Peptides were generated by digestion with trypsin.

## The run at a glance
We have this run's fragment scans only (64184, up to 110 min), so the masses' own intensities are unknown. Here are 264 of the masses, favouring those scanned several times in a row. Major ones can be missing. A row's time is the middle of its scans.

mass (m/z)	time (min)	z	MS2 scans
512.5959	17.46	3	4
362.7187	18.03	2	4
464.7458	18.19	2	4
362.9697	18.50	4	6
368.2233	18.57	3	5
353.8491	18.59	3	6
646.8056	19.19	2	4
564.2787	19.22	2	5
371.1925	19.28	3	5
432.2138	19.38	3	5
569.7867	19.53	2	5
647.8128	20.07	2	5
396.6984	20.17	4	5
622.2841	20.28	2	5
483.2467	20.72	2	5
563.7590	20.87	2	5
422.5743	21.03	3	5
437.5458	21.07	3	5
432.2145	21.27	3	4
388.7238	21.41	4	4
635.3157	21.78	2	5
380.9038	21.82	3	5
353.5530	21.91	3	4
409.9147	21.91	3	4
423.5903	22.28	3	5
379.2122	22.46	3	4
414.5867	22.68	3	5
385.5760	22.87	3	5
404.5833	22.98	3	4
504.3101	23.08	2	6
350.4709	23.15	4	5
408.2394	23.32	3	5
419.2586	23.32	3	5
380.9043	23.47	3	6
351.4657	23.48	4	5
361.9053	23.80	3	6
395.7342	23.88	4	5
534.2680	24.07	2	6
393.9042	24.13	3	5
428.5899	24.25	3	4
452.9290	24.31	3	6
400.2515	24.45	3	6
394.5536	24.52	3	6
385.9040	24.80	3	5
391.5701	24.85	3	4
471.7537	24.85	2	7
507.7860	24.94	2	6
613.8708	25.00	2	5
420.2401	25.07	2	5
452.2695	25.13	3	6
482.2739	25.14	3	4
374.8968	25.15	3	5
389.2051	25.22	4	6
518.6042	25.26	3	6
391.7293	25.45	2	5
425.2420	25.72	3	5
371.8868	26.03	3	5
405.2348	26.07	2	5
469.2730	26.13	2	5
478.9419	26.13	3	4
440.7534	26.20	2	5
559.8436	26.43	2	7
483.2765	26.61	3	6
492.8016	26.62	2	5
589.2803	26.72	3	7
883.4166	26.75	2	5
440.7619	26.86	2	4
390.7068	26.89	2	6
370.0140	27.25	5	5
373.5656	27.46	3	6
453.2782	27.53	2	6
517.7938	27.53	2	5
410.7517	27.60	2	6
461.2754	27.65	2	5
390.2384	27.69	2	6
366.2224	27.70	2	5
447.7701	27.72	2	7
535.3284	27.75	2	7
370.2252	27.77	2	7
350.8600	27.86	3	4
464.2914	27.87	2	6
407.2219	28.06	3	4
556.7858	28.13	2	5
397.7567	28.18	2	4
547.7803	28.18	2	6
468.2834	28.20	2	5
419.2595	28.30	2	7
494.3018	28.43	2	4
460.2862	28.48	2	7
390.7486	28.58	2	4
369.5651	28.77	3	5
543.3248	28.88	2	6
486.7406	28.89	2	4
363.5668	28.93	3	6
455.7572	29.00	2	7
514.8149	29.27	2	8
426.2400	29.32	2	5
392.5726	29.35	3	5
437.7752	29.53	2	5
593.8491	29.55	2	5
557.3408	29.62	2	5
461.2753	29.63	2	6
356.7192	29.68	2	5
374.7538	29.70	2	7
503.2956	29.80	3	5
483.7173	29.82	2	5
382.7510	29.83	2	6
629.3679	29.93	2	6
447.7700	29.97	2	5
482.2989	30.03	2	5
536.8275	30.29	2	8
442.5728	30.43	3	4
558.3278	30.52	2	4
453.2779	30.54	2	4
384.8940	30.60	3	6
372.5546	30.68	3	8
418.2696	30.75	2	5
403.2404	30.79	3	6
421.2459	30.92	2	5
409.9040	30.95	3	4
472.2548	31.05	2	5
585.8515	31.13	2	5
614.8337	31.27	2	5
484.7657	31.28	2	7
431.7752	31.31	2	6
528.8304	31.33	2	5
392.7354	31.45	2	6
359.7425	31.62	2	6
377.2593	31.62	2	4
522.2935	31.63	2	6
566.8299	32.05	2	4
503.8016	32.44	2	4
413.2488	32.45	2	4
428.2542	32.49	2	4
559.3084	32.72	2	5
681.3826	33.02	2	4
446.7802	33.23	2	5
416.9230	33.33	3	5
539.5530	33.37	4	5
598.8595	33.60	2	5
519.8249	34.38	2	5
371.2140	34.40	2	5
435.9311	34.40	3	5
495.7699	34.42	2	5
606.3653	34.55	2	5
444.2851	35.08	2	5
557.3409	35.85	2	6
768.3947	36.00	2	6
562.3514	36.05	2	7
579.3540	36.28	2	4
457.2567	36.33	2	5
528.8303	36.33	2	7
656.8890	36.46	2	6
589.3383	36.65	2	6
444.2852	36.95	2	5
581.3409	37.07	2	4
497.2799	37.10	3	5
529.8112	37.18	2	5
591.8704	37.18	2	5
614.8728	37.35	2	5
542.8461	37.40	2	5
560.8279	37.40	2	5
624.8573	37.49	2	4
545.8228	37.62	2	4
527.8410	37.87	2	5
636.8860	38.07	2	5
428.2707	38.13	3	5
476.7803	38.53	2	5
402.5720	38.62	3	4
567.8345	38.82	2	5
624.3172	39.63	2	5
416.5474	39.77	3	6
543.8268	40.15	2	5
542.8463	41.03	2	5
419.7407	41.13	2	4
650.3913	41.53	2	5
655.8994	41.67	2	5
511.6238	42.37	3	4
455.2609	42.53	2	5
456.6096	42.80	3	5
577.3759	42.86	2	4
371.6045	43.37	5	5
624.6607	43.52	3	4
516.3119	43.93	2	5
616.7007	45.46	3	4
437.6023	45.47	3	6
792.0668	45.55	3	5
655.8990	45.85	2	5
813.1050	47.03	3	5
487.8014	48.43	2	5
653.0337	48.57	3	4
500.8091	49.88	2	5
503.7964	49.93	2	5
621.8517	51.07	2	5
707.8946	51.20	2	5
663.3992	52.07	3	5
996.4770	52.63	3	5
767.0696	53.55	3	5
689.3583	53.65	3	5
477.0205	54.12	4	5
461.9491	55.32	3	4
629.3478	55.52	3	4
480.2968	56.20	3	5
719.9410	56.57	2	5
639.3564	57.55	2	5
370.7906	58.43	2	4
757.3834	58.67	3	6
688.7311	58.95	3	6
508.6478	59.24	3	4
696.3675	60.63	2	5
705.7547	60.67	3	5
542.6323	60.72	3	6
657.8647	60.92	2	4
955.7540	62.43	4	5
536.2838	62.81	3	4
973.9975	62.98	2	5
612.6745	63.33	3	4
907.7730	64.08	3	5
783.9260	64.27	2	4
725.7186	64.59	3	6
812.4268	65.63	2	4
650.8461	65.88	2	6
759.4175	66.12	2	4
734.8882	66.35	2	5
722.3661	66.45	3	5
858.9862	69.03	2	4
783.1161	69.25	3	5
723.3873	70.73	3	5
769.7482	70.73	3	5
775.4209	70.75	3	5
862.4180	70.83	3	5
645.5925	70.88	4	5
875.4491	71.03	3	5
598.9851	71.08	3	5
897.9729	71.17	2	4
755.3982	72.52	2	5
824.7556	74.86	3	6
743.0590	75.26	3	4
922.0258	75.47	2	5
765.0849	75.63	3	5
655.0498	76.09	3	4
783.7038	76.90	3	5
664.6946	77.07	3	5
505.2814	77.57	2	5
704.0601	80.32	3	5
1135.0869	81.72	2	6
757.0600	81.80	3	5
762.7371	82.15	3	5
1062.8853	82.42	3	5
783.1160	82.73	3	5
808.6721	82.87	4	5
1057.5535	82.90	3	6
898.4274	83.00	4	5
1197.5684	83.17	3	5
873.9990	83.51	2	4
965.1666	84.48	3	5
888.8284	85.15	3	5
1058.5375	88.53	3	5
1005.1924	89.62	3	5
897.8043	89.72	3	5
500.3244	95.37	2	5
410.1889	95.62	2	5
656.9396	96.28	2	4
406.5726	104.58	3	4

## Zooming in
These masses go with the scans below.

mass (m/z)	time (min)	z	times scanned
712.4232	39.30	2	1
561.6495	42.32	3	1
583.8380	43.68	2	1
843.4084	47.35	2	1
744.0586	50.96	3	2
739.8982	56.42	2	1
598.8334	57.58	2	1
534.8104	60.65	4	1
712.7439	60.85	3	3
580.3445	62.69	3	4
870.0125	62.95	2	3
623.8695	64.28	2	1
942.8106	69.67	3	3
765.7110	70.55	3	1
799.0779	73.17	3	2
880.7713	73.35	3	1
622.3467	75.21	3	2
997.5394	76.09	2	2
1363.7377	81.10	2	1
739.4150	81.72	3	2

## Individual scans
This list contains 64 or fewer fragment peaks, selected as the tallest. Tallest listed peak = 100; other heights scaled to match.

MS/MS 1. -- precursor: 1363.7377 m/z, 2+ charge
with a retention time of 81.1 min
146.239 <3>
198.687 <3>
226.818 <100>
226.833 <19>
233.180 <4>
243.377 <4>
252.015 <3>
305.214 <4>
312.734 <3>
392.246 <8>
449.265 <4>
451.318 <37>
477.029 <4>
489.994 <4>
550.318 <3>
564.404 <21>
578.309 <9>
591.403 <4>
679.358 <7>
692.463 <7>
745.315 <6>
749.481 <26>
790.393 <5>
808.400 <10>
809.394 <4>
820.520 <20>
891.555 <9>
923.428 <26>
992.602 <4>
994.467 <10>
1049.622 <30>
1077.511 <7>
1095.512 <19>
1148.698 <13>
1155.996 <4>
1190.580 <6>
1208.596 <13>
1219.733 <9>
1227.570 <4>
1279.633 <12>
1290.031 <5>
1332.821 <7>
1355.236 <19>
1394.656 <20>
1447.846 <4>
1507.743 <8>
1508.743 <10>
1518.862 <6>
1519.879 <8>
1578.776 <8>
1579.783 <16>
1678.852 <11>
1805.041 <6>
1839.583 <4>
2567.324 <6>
Peak labels:
- 305.214: tag ion
- 392.246: b1+
- 449.265: b2+
- 451.318: y1+
- 550.318: a3+
- 564.404: y2+
- 578.309: b3+
- 679.358: b4+
- 692.463: y3+
- 749.481: y4+
- 790.393: b5-H2O+
- 808.400: b5+
- 820.520: y5+
- 891.555: y6+
- 923.428: b6+
- 992.602: y7+
- 994.467: b7+
- 1049.622: y8+
- 1077.511: b8-H2O+
- 1095.512: b8+
- 1148.698: y9+
- 1190.580: b9-H2O+
- 1208.596: b9+
- 1219.733: y10+
- 1279.633: b10+
- 1332.821: y11+
- 1355.236: precursor-NH3++
- 1394.656: b11+
- 1447.846: y12+
- 1507.743: b12+
- 1508.743: b12+ isotope
- 1518.862: y13+
- 1578.776: b13+
Matches: {"[+304.2071]-SGETEDATIADLAVGTAAGQIK[+304.2071]": 0.99}

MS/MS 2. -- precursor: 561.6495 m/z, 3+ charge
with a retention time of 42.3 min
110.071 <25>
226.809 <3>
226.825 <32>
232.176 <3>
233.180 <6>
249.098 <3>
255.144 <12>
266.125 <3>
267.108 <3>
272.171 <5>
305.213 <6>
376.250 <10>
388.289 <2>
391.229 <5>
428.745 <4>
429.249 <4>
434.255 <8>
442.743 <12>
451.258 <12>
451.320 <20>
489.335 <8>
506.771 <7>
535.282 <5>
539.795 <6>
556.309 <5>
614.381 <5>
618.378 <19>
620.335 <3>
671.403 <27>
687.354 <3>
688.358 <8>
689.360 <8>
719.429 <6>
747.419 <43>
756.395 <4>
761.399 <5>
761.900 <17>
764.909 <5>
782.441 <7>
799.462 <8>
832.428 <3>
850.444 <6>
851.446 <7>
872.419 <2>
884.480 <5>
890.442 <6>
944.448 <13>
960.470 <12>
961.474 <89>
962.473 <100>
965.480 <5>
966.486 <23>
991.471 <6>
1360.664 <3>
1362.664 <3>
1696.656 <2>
Peak labels:
- 110.071: imm H
- 305.213: tag ion
- 376.250: b1+
- 442.743: b5++
- 451.320: y1+
- 489.335: b2+
- 506.771: b6++
- 535.282: b7++
- 614.381: y2+
- 618.378: b3+
- 671.403: y3+
- 719.429: a4+
- 747.419: b4+
- 782.441: y4-NH3+
- 799.462: y4+
- 884.480: b5+
Matches: {"[+304.2071]-ALEEHQGYK[+304.2071]": 0.99}

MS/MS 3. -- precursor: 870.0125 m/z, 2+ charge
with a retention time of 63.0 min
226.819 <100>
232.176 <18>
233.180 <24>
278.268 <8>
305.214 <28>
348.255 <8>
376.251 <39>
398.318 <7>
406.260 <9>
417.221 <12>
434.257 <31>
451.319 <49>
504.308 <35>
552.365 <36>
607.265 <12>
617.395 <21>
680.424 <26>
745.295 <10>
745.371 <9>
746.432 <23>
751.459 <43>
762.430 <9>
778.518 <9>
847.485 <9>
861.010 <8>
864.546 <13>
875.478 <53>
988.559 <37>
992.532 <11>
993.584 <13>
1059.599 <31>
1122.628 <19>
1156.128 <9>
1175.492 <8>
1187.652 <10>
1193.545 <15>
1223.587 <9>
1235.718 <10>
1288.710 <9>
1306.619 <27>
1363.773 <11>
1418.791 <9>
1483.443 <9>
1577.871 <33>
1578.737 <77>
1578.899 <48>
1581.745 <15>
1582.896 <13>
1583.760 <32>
Peak labels:
- 305.214: tag ion
- 348.255: a1+
- 376.251: b1+
- 451.319: y1+
- 504.308: b2+
- 552.365: y2+
- 617.395: b3+
- 680.424: y3+
- 746.432: b4+
- 751.459: y4+
- 847.485: a5+
- 861.010: precursor-H2O++
- 864.546: y5+
- 875.478: b5+
- 988.559: b6+
- 993.584: y6+
- 1059.599: b7+
- 1122.628: y7+
- 1187.652: b8+
- 1235.718: y8+
- 1288.710: b9+
- 1363.773: y9+
Matches: {"[+304.2071]-AQLQ[+0.9840]EIAQTK[+304.2071]": 0.99}

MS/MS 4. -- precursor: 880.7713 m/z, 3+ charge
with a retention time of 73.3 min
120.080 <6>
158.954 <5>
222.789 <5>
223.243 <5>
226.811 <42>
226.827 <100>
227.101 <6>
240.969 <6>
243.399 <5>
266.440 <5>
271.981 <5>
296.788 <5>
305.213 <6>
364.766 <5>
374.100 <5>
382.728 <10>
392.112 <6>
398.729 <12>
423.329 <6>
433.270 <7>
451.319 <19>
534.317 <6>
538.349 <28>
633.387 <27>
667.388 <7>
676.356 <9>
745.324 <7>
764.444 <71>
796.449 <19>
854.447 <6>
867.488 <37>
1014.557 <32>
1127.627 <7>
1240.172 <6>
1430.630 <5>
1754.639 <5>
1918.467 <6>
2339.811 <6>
Peak labels:
- 120.080: imm F
- 227.101: int(EP)
- 305.213: tag ion
- 374.100: int(EM[+15.9949]D-H2O)
- 382.728: y4++
- 392.112: int(EM[+15.9949]D)
- 433.270: b1+
- 451.319: y1+
- 534.317: b2+
- 538.349: y2+
- 633.387: b3+
- 667.388: y3+
- 764.444: y4+
- 796.449: b4+
- 867.488: b5+
- 1014.557: b6+
- 1127.627: b7+
Matches: {"[+304.2071]-QTVYAFLGDGEM[+15.9949]DEPESK[+304.2071]": 0.99}

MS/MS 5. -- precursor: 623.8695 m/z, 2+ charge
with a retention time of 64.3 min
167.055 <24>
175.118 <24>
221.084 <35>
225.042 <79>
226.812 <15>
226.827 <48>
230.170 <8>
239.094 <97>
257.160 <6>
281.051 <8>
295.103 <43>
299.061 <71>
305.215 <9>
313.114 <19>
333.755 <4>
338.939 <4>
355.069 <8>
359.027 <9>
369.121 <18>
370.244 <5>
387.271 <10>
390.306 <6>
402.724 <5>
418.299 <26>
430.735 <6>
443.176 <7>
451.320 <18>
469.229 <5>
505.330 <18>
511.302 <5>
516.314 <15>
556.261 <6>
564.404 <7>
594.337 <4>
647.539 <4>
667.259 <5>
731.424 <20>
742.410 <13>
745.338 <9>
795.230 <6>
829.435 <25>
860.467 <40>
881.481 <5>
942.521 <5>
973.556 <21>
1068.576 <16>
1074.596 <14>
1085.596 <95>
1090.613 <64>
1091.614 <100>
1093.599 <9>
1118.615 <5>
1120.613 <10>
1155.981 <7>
Peak labels:
- 175.118: y1+
- 257.160: y2-NH3+
- 305.215: tag ion
- 370.244: y3-NH3+
- 387.271: y3+
- 390.306: a1+
- 418.299: b1+
- 443.176: int(SPEE)
- 469.229: int(PEEL)
- 505.330: b2+
- 516.314: y4+
- 731.424: b4+
- 742.410: y6+
- 829.435: y7+
- 860.467: b5+
- 973.556: b6+
Matches: {"[+304.2071]-ISPEELVR": 0.99}

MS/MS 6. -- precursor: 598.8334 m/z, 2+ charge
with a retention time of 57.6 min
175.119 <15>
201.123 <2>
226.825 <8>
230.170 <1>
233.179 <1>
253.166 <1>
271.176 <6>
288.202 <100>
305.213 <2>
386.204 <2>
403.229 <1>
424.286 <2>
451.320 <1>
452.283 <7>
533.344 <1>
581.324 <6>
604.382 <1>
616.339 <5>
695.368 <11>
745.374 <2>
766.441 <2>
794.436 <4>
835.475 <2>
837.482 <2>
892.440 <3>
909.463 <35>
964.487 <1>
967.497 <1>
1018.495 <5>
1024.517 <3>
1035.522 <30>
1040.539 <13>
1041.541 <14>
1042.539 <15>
Peak labels:
- 175.119: y1+
- 271.176: y2-NH3+
- 288.202: y2+
- 305.213: tag ion
- 386.204: y3-NH3+
- 403.229: y3+
- 424.286: a1+
- 452.283: b1+
- 581.324: b2+
- 616.339: y5+
- 695.368: b3+
- 766.441: a4+
- 794.436: b4+
- 892.440: b5-NH3+
- 909.463: b5+
Matches: {"[+304.2071]-FENVDIR": 0.99}

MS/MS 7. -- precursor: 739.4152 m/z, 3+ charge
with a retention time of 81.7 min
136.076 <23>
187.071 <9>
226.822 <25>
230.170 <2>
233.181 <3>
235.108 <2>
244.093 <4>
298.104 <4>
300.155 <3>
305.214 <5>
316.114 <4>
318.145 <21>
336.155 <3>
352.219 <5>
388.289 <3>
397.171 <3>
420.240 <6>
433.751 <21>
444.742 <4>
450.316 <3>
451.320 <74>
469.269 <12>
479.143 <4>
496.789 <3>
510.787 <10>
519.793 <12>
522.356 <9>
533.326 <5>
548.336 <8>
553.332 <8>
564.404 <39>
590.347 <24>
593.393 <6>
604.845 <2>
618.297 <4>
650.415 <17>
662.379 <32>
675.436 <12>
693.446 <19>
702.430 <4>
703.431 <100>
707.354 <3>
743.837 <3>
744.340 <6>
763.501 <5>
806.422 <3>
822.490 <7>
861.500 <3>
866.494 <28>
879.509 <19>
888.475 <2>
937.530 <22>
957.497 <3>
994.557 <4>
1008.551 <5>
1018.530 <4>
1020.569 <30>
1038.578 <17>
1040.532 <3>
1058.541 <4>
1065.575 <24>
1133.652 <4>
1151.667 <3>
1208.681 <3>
Peak labels:
- 136.076: imm Y
- 187.071: int(GE)
- 235.108: int(YA)
- 244.093: int(GEG)
- 298.104: int(EGE-H2O)
- 300.155: int(IGE)
- 305.214: tag ion
- 316.114: int(EGE)
- 318.145: int(YAT-H2O)
- 336.155: int(YAT)
- 420.240: b1+
- 451.320: y1+
- 533.326: b2+
- 564.404: y2+
- 590.347: b3+
- 675.436: y3-H2O+
- 693.446: y3+
- 703.431: b4+
- 822.490: y4+
- 861.500: y5-H2O+
- 866.494: b5+
- 879.509: y5+
- 937.530: b6+
- 1008.551: y6+
- 1020.569: b7-H2O+
- 1038.578: b7+
- 1065.575: y7+
- 1133.652: b8-H2O+
- 1151.667: b8+
- 1208.681: b9+
Matches: {"[+304.2071]-DLGIYATIGEGEELK[+304.2071]": 0.99}

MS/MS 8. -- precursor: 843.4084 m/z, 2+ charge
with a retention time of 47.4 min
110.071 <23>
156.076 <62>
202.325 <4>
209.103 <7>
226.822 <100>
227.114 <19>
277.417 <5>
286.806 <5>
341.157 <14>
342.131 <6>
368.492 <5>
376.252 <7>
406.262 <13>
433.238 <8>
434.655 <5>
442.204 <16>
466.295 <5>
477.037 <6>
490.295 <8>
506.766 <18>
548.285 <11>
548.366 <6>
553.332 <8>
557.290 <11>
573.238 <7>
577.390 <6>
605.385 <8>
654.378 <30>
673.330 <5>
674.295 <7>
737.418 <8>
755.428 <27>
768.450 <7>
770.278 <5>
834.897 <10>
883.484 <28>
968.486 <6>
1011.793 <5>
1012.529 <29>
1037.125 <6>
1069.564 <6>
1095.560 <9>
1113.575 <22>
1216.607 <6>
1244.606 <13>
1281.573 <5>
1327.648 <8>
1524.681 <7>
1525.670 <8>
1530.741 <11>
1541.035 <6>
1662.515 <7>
Peak labels:
- 110.071: imm H
- 156.076: y1+
- 209.103: y2-H2O+
- 227.114: y2+
- 341.157: y3+
- 406.262: b1+
- 442.204: y4+
- 553.332: b2+
- 654.378: b3+
- 674.295: y6+
- 737.418: b4-H2O+
- 755.428: b4+
- 834.897: precursor-NH3++
- 883.484: b5+
- 1012.529: b6+
- 1095.560: b7-H2O+
- 1113.575: b7+
- 1244.606: b8+
- 1327.648: b9-H2O+
- 1530.741: b11+
Matches: {"[+304.2071]-TFTTQETMTNAH": 0.99}

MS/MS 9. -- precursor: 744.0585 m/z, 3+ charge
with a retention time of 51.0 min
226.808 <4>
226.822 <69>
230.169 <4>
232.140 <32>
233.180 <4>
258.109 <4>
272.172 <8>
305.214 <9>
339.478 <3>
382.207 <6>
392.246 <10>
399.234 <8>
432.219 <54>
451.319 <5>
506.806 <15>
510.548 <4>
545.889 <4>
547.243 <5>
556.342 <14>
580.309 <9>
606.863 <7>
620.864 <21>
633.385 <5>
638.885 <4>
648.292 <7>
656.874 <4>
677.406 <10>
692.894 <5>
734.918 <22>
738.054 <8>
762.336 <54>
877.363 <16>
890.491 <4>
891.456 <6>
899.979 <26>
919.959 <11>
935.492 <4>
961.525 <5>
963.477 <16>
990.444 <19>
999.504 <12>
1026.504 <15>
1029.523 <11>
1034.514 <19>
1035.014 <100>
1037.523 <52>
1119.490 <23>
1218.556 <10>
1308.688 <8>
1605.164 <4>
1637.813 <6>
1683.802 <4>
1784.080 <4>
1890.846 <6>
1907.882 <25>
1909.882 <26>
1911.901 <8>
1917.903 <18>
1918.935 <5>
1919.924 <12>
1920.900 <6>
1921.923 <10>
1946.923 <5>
Peak labels:
- 232.140: y2+
- 258.109: int(AEG)
- 305.214: tag ion
- 392.246: b1+
- 432.219: y4+
- 506.806: b4++
- 547.243: y5+
- 556.342: b5++
- 580.309: b3+
- 620.864: b6++
- 648.292: y6+
- 677.406: b7++
- 734.918: b8++
- 738.054: precursor-H2O+++
- 762.336: y7+
- 877.363: y8+
- 891.456: y13++
- 899.979: b11++
- 919.959: y14++
- 935.492: b12++
- 990.444: y9+
- 1119.490: y10+
- 1218.556: y11+
Matches: {"[+304.2071]-SGMK[+304.2071]VEIDNTDAEGR": 0.99}

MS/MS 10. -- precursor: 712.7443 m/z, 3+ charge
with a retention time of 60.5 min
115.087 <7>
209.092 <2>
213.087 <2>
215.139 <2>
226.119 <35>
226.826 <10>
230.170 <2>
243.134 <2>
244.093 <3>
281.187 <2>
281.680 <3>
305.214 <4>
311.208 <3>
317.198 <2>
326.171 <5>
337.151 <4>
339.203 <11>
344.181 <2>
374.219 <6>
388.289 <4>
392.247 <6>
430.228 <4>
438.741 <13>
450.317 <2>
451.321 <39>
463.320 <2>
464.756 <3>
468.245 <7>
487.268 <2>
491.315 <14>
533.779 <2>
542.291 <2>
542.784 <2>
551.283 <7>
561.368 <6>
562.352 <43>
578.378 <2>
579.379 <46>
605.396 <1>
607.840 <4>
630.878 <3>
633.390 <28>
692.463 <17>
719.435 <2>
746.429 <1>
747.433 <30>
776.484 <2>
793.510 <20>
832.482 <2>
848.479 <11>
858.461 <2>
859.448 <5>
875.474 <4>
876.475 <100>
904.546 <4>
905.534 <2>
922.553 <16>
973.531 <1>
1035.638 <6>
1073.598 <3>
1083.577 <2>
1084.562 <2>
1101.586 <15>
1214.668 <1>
Peak labels:
- 215.139: int(TL)
- 226.119: int(PQ)
- 243.134: int(IE)
- 244.093: int(NE)
- 281.680: y2-NH3++
- 305.214: tag ion
- 326.171: int(IET-H2O)
- 339.203: int(PQI)
- 344.181: int(IET)
- 392.247: b1+
- 451.321: y1+
- 463.320: a2+
- 468.245: int(EPQI)
- 491.315: b2+
- 561.368: y2-H2O+
- 562.352: b3+
- 579.379: y2+
- 605.396: a4+
- 630.878: y8++
- 633.390: b4+
- 692.463: y3+
- 719.435: a5+
- 747.433: b5+
- 776.484: y4-NH3+
- 793.510: y4+
- 848.479: a6+
- 858.461: b6-H2O+
- 859.448: b6-NH3+
- 876.475: b6+
- 904.546: y5-H2O+
- 905.534: y5-NH3+
- 922.553: y5+
- 973.531: b7+
- 1035.638: y6+
- 1073.598: a8+
- 1083.577: b8-H2O+
- 1084.562: b8-NH3+
- 1101.586: b8+
- 1214.668: b9+
Matches: {"[+304.2071]-SVAANEPQIETLQK[+304.2071]": 0.99}

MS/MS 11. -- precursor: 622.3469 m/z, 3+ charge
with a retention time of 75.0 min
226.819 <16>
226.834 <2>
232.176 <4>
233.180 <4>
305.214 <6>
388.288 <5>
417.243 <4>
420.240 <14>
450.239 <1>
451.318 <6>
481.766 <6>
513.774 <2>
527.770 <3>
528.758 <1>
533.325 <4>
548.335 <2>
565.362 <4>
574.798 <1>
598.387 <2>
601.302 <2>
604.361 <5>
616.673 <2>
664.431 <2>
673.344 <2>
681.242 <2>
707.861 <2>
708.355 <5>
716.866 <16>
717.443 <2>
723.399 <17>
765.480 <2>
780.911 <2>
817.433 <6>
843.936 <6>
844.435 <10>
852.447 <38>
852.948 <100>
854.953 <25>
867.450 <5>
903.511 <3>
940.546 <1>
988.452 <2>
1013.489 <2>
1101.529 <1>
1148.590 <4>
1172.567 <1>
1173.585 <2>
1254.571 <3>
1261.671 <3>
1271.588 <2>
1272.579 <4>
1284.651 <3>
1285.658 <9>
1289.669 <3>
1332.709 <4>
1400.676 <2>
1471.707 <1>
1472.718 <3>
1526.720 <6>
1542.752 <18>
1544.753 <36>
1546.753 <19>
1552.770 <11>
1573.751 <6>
Peak labels:
- 305.214: tag ion
- 420.240: b1+
- 451.318: y1+
- 533.325: b2+
- 598.387: y2+
- 604.361: b3+
- 616.673: precursor-NH3+++
- 723.399: y10++
- 1148.590: b8-H2O+
- 1261.671: y8+
- 1332.709: y9+
Matches: {"[+304.2071]-DLAPNTSYTFK[+304.2071]": 0.90}

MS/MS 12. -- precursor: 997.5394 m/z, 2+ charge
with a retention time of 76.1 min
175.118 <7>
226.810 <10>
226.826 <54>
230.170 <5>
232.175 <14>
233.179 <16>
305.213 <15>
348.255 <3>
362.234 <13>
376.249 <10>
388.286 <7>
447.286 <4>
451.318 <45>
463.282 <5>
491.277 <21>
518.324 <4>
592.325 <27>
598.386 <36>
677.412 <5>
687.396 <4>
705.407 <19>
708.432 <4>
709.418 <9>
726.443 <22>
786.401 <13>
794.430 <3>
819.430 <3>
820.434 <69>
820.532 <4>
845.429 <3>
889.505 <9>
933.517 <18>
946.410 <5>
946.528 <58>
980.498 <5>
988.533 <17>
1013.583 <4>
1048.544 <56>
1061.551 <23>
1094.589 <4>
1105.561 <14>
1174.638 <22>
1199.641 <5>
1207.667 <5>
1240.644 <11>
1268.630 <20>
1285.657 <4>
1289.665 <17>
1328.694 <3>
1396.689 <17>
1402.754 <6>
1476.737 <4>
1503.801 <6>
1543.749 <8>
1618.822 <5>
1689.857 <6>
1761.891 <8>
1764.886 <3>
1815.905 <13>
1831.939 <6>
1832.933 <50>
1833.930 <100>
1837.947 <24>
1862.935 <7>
Peak labels:
- 305.213: tag ion
- 362.234: b1+
- 451.318: y1+
- 463.282: a2+
- 491.277: b2+
- 592.325: b3+
- 598.386: y2+
- 677.412: a4+
- 687.396: b4-H2O+
- 705.407: b4+
- 708.432: y3-H2O+
- 709.418: y3-NH3+
- 726.443: y3+
- 820.434: b5+
- 889.505: y4+
- 933.517: b6+
- 946.528: y5+
- 988.533: precursor-H2O++
- 1048.544: b7+
- 1061.551: y6+
- 1105.561: b8+
- 1174.638: y7+
- 1268.630: b9+
- 1289.665: y8+
- 1396.689: b10+
- 1402.754: y9+
- 1503.801: y10+
- 1543.749: b11+
Matches: {"[+304.2071]-GETIDIDGYQFK[+304.2071]": 0.99}

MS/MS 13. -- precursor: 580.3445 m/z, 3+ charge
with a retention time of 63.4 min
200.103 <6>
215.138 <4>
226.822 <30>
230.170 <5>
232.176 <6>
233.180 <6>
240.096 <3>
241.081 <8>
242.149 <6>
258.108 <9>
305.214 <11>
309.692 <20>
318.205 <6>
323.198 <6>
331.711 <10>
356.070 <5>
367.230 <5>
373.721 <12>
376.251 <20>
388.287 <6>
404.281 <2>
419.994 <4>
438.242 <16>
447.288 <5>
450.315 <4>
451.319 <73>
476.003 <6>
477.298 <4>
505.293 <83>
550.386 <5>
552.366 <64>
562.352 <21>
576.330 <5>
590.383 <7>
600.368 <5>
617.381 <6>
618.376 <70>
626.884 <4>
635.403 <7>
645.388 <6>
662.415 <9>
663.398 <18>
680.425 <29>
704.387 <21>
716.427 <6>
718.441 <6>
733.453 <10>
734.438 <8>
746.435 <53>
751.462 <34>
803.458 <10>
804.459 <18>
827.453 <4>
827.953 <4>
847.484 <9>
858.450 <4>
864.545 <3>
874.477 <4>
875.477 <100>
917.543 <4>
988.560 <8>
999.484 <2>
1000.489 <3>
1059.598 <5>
The same neutral mass as scan 3, in a different charge state and at about the same time. A modification may sit on another residue here, which would move the fragments between the two sites. Shared peaks include scan 3's b5+, b6+, b7+, y1+, y2+, y3+, y4+ and y5+.
Peak labels:
- 200.103: int(AQ)
- 240.096: int(QE-H2O)
- 242.149: int(LQ)
- 258.108: int(QE)
- 305.214: tag ion
- 331.711: y3-H2O++
- 367.230: y4-H2O++
- 376.251: b1+
- 451.319: y1+
- 477.298: a2+
- 505.293: b2+
- 552.366: y2+
- 590.383: a3+
- 600.368: b3-H2O+
- 618.376: b3+
- 662.415: y3-H2O+
- 663.398: y3-NH3+
- 680.425: y3+
- 718.441: a4+
- 733.453: y4-H2O+
- 734.438: y4-NH3+
- 746.435: b4+
- 751.462: y4+
- 847.484: a5+
- 858.450: b5-NH3+
- 864.545: y5+
- 875.477: b5+
- 988.560: b6+
- 1059.598: b7+
Matches: {"[+304.2071]-AQ[+0.9840]LQEIAQTK[+304.2071]": 0.99}

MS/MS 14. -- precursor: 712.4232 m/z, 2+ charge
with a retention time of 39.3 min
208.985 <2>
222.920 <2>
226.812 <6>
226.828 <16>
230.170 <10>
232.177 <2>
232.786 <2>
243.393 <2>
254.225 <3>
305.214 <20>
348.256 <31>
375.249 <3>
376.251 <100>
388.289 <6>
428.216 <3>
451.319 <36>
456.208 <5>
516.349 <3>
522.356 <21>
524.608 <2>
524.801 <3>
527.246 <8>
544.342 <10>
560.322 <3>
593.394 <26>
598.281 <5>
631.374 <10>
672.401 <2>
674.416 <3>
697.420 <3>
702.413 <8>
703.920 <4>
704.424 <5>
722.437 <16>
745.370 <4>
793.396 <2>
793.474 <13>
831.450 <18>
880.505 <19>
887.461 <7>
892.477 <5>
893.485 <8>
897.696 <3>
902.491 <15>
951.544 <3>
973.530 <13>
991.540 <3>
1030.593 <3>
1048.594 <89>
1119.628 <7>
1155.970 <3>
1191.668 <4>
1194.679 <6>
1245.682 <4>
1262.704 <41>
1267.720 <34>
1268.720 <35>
Peak labels:
- 305.214: tag ion
- 348.256: a1+
- 376.251: b1+
- 451.319: y1+
- 456.208: int(PASAE)
- 516.349: a3+
- 522.356: y2+
- 524.801: y8++
- 527.246: int(PASAEA)
- 544.342: b3+
- 593.394: y3+
- 631.374: b4+
- 674.416: a5+
- 702.413: b5+
- 704.424: y4-H2O+
- 722.437: y4+
- 793.474: y5+
- 831.450: b6+
- 880.505: y6+
- 902.491: b7+
- 951.544: y7+
- 973.530: b8+
- 1030.593: y8-H2O+
- 1048.594: y8+
Matches: {"[+304.2071]-APASAEAAK[+304.2071]": 0.99}

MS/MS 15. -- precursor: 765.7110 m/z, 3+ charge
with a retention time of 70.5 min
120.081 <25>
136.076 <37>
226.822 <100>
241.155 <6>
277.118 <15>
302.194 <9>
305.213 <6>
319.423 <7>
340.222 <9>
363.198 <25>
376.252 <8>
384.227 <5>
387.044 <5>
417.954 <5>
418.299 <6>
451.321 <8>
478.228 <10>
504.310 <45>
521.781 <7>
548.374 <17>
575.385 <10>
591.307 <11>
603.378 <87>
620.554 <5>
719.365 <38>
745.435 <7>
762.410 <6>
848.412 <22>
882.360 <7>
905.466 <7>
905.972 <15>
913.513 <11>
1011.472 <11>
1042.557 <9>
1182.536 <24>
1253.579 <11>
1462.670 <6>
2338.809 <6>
Peak labels:
- 120.081: imm F
- 136.076: imm Y
- 277.118: int(FE)
- 305.213: tag ion
- 363.198: y3+
- 376.252: b1+
- 478.228: y4+
- 504.310: b2+
- 575.385: a3+
- 591.307: y5+
- 603.378: b3+
- 719.365: y7+
- 848.412: y8+
- 913.513: b5+
- 1011.472: y9+
- 1042.557: b6+
- 1182.536: y11+
- 1253.579: y12+
Matches: {"[+304.2071]-AQVYFEAGNYEGALDTSR": 0.99}

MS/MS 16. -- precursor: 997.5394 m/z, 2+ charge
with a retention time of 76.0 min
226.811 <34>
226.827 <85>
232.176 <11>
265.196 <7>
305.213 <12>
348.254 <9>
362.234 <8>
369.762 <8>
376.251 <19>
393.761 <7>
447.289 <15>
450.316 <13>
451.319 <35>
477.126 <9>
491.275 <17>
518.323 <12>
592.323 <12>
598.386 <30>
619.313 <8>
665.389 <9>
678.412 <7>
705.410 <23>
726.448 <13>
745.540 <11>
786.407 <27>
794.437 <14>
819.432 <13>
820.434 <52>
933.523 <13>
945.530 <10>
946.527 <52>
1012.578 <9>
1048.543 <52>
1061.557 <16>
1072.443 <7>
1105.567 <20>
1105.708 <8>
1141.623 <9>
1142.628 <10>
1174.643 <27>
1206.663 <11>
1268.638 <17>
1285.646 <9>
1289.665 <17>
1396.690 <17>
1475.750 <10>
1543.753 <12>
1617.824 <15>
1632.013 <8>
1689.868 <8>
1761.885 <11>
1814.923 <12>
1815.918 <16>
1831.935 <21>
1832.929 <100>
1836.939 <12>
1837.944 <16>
Same precursor as scan 12 and at about the same time. The peaks in common include that scan's b11+, y1+, y2+, y3+, y5+, y6+, y7+ and y8+.
Peak labels:
- 305.213: tag ion
- 362.234: b1+
- 451.319: y1+
- 491.275: b2+
- 592.323: b3+
- 598.386: y2+
- 705.410: b4+
- 726.448: y3+
- 820.434: b5+
- 933.523: b6+
- 946.527: y5+
- 1048.543: b7+
- 1061.557: y6+
- 1105.567: b8+
- 1174.643: y7+
- 1268.638: b9+
- 1289.665: y8+
- 1396.690: b10+
- 1543.753: b11+
Matches: {"[+304.2071]-GETIDIDGYQFK[+304.2071]": 0.99}
Further peaks fit a co-eluting peptide: [+304.2071]-AAAFEGELIPASQIDR, charge 2, m/z 996.54; its peaks: b2+ 447.289, b3+ 518.323, b4+ 665.389, y7+ 786.407, b5+ 794.437, y9+ 1012.578, y10+ 1141.623, b9+ 1206.663

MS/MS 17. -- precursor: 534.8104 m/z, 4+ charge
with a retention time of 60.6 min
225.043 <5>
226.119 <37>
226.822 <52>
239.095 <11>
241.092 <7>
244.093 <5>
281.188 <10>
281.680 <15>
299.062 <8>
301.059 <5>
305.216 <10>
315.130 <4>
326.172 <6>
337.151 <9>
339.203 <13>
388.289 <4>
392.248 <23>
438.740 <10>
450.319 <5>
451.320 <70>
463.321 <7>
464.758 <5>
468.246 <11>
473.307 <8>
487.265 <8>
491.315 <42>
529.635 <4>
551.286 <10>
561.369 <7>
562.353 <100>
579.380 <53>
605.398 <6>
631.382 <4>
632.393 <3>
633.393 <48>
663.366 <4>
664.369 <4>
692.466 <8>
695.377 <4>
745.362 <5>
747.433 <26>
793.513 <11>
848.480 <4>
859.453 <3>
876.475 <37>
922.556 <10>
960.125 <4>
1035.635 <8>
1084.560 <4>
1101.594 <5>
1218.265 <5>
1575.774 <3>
The same neutral mass as scan 10, in a different charge state and at about the same time. The peaks in common include that scan's b6+, b8+, y1+, y2+, y3+, y4+, y5+ and y6+.
Peak labels:
- 226.119: int(PQ)
- 244.093: int(NE)
- 281.680: y2-NH3++
- 305.216: tag ion
- 315.130: int(ANE)
- 339.203: int(PQI)
- 392.248: b1+
- 451.320: y1+
- 463.321: a2+
- 468.246: int(EPQI)
- 473.307: b2-H2O+
- 491.315: b2+
- 561.369: y2-H2O+
- 562.353: b3+
- 579.380: y2+
- 605.398: a4+
- 633.393: b4+
- 692.466: y3+
- 747.433: b5+
- 793.513: y4+
- 848.480: a6+
- 859.453: b6-NH3+
- 876.475: b6+
- 922.556: y5+
- 1035.635: y6+
- 1084.560: b8-NH3+
- 1101.594: b8+
Matches: {"[+304.2071]-SVAANEPQIETLQK[+304.2071]": 0.99}

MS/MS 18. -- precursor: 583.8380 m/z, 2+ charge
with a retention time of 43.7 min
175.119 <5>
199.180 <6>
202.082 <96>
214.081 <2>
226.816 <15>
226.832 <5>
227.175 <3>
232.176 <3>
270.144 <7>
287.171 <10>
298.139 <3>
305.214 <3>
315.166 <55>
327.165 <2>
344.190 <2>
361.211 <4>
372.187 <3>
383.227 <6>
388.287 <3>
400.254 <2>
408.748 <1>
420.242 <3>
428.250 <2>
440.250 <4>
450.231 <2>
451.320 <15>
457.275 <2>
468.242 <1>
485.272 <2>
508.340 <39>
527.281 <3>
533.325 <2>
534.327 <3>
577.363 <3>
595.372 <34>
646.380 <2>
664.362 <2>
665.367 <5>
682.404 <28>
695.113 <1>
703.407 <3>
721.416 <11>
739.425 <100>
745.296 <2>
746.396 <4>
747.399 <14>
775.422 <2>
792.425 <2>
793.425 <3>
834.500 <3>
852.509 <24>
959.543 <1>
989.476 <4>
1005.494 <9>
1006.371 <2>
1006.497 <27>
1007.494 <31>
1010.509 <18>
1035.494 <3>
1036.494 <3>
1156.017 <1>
Peak labels:
- 199.180: int(LL-CO)
- 202.082: b2+
- 227.175: int(LL)
- 287.171: a3+
- 298.139: b3-NH3+
- 305.214: tag ion
- 315.166: b3+
- 361.211: y5-H2O++
- 400.254: a4+
- 428.250: b4+
- 451.320: y1+
- 457.275: a5+
- 468.242: b5-NH3+
- 485.272: b5+
- 508.340: y2+
- 577.363: y3-H2O+
- 595.372: y3+
- 682.404: y4+
- 721.416: y5-H2O+
- 739.425: y5+
- 834.500: y6-H2O+
- 852.509: y6+
Matches: {"SNLLGSSGK[+304.2071]": 0.99}

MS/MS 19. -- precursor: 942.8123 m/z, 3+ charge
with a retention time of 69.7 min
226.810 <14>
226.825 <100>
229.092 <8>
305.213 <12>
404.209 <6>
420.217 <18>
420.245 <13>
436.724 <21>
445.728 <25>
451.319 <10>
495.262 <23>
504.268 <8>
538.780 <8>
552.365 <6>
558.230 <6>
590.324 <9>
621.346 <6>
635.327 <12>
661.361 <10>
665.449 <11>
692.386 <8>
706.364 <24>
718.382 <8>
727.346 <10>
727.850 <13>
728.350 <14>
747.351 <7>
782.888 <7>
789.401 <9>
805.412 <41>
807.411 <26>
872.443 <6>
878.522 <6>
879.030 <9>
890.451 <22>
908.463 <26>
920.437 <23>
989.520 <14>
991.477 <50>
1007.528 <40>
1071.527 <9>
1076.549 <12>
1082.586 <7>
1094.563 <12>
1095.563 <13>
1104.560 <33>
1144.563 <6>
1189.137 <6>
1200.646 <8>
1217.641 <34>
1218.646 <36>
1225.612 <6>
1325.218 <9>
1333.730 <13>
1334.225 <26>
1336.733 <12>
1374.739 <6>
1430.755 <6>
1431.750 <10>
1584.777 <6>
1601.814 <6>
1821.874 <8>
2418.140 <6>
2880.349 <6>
Peak labels:
- 229.092: int(GNG)
- 305.213: tag ion
- 420.217: y4+
- 420.245: b1+
- 590.324: y6+
- 635.327: b4+
- 661.361: y7+
- 706.364: b5+
- 718.382: y8+
- 789.401: b6-H2O+
- 805.412: y9+
- 807.411: b6+
- 890.451: b7-H2O+
- 908.463: b7+
- 920.437: y10+
- 989.520: b8-H2O+
- 991.477: y11+
- 1007.528: b8+
- 1076.549: b9-H2O+
- 1094.563: b9+
- 1095.563: b9+ isotope
- 1104.560: y12+
- 1217.641: y13+
- 1218.646: y13+ isotope
- 1225.612: b10+
- 1430.755: y16+
- 1431.750: y16+ isotope
- 1584.777: y18-NH3+
- 1601.814: y18+
Matches: {"[+304.2071]-N[+0.9840]GGTATTVSMGNGGVLLADSGAAVSGTR": 0.99}

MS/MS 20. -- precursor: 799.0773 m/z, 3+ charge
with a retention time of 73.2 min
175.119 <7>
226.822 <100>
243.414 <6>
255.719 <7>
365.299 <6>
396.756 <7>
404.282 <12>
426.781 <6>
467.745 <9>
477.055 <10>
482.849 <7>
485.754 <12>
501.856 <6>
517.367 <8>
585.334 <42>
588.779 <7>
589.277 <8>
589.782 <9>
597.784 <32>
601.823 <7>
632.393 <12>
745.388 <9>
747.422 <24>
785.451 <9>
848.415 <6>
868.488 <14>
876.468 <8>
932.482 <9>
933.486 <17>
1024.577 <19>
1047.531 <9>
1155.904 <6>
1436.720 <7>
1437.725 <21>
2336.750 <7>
Peak labels:
- 175.119: y1+
- 404.282: b1+
- 517.367: b2+
- 585.334: y5+
- 632.393: b3+
- 747.422: b4+
- 785.451: y7+
- 868.488: y8-CH4SO+
- 876.468: b5+
- 932.482: y8+
- 933.486: b6+
- 1024.577: y10-CH4SO+
- 1047.531: b7+
Matches: {"[+304.2071]-VIDDEGNM[+15.9949]LGVM[+15.9949]TVPEALR": 0.99}

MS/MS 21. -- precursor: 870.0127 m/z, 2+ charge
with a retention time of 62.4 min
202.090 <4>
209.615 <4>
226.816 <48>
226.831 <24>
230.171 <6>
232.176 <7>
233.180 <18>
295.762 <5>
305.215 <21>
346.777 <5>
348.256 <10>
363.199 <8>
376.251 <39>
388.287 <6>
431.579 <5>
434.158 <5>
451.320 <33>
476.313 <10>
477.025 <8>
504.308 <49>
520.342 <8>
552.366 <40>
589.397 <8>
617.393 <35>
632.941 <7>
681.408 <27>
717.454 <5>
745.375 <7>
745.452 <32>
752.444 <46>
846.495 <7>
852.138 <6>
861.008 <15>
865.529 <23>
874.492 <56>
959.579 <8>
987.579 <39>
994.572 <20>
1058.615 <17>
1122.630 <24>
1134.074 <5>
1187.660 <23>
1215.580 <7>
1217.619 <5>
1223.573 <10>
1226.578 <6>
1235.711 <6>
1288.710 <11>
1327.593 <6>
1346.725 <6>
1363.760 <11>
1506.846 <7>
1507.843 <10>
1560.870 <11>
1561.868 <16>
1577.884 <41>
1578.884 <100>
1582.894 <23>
Same precursor as scan 3. A modification may sit on another residue here, which would move the fragments between the two sites. The peaks in common include scan 3's b3+, b8+, b9+, y1+, y2+, y7+, y8+ and y9+.
Peak labels:
- 305.215: tag ion
- 348.256: a1+
- 376.251: b1+
- 451.320: y1+
- 476.313: a2+
- 504.308: b2+
- 552.366: y2+
- 589.397: a3+
- 617.393: b3+
- 681.408: y3+
- 717.454: a4+
- 745.452: b4+
- 752.444: y4+
- 846.495: a5+
- 861.008: precursor-H2O++
- 865.529: y5+
- 874.492: b5+
- 959.579: a6+
- 987.579: b6+
- 994.572: y6+
- 1058.615: b7+
- 1122.630: y7+
- 1187.660: b8+
- 1235.711: y8+
- 1288.710: b9+
- 1363.760: y9+
Matches: {"[+304.2071]-AQLQEIAQ[+0.9840]TK[+304.2071]": 0.99}

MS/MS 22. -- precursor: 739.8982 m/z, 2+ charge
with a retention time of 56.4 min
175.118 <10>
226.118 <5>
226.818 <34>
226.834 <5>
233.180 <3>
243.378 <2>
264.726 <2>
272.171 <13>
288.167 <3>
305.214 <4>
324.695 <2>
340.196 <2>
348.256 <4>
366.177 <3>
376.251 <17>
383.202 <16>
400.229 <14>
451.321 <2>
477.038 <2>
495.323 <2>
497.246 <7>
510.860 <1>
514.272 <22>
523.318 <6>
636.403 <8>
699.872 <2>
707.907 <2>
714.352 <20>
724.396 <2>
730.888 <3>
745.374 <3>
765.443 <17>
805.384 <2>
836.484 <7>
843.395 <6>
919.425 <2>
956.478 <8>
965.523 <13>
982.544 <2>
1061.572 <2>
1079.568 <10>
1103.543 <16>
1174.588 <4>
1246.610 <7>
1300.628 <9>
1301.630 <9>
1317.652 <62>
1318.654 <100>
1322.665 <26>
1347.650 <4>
Peak labels:
- 175.118: y1+
- 305.214: tag ion
- 348.256: a1+
- 376.251: b1+
- 383.202: y3-NH3+
- 400.229: y3+
- 495.323: a2+
- 497.246: y4-NH3+
- 514.272: y4+
- 523.318: b2+
- 636.403: b3+
- 714.352: y6+
- 730.888: precursor-H2O++
- 765.443: b4+
- 836.484: b5+
- 843.395: y7+
- 956.478: y8+
- 965.523: b6+
- 1079.568: b7+
- 1103.543: y9+
Matches: {"[+304.2071]-AFLEAENPQR": 0.99}

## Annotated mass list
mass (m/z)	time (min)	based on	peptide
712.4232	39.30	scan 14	[+304.2071]-APASAEAAK[+304.2071]
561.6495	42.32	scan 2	[+304.2071]-ALEEHQGYK[+304.2071]
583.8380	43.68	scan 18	SNLLGSSGK[+304.2071]
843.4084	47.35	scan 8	[+304.2071]-TFTTQETMTNAH
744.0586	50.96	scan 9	[+304.2071]-SGMK[+304.2071]VEIDNTDAEGR
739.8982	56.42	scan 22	[+304.2071]-AFLEAENPQR
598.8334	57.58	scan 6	[+304.2071]-FENVDIR
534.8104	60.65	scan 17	[+304.2071]-SVAANEPQIETLQK[+304.2071]
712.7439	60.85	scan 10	[+304.2071]-SVAANEPQIETLQK[+304.2071]
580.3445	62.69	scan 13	[+304.2071]-AQ[+0.9840]LQEIAQTK[+304.2071]
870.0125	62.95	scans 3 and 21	[+304.2071]-AQLQEIAQ[+0.9840]TK[+304.2071]
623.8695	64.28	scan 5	[+304.2071]-ISPEELVR
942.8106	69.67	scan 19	[+304.2071]-N[+0.9840]GGTATTVSMGNGGVLLADSGAAVSGTR
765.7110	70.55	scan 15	[+304.2071]-AQVYFEAGNYEGALDTSR
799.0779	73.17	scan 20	[+304.2071]-VIDDEGNM[+15.9949]LGVM[+15.9949]TVPEALR
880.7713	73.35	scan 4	[+304.2071]-QTVYAFLGDGEM[+15.9949]DEPESK[+304.2071]
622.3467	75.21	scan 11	[+304.2071]-DLAPNTSYTFK[+304.2071]
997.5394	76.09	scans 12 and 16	[+304.2071]-GETIDIDGYQFK[+304.2071]
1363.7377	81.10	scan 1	[+304.2071]-SGETEDATIADLAVGTAAGQIK[+304.2071]
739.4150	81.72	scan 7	[+304.2071]-DLGIYATIGEGEELK[+304.2071]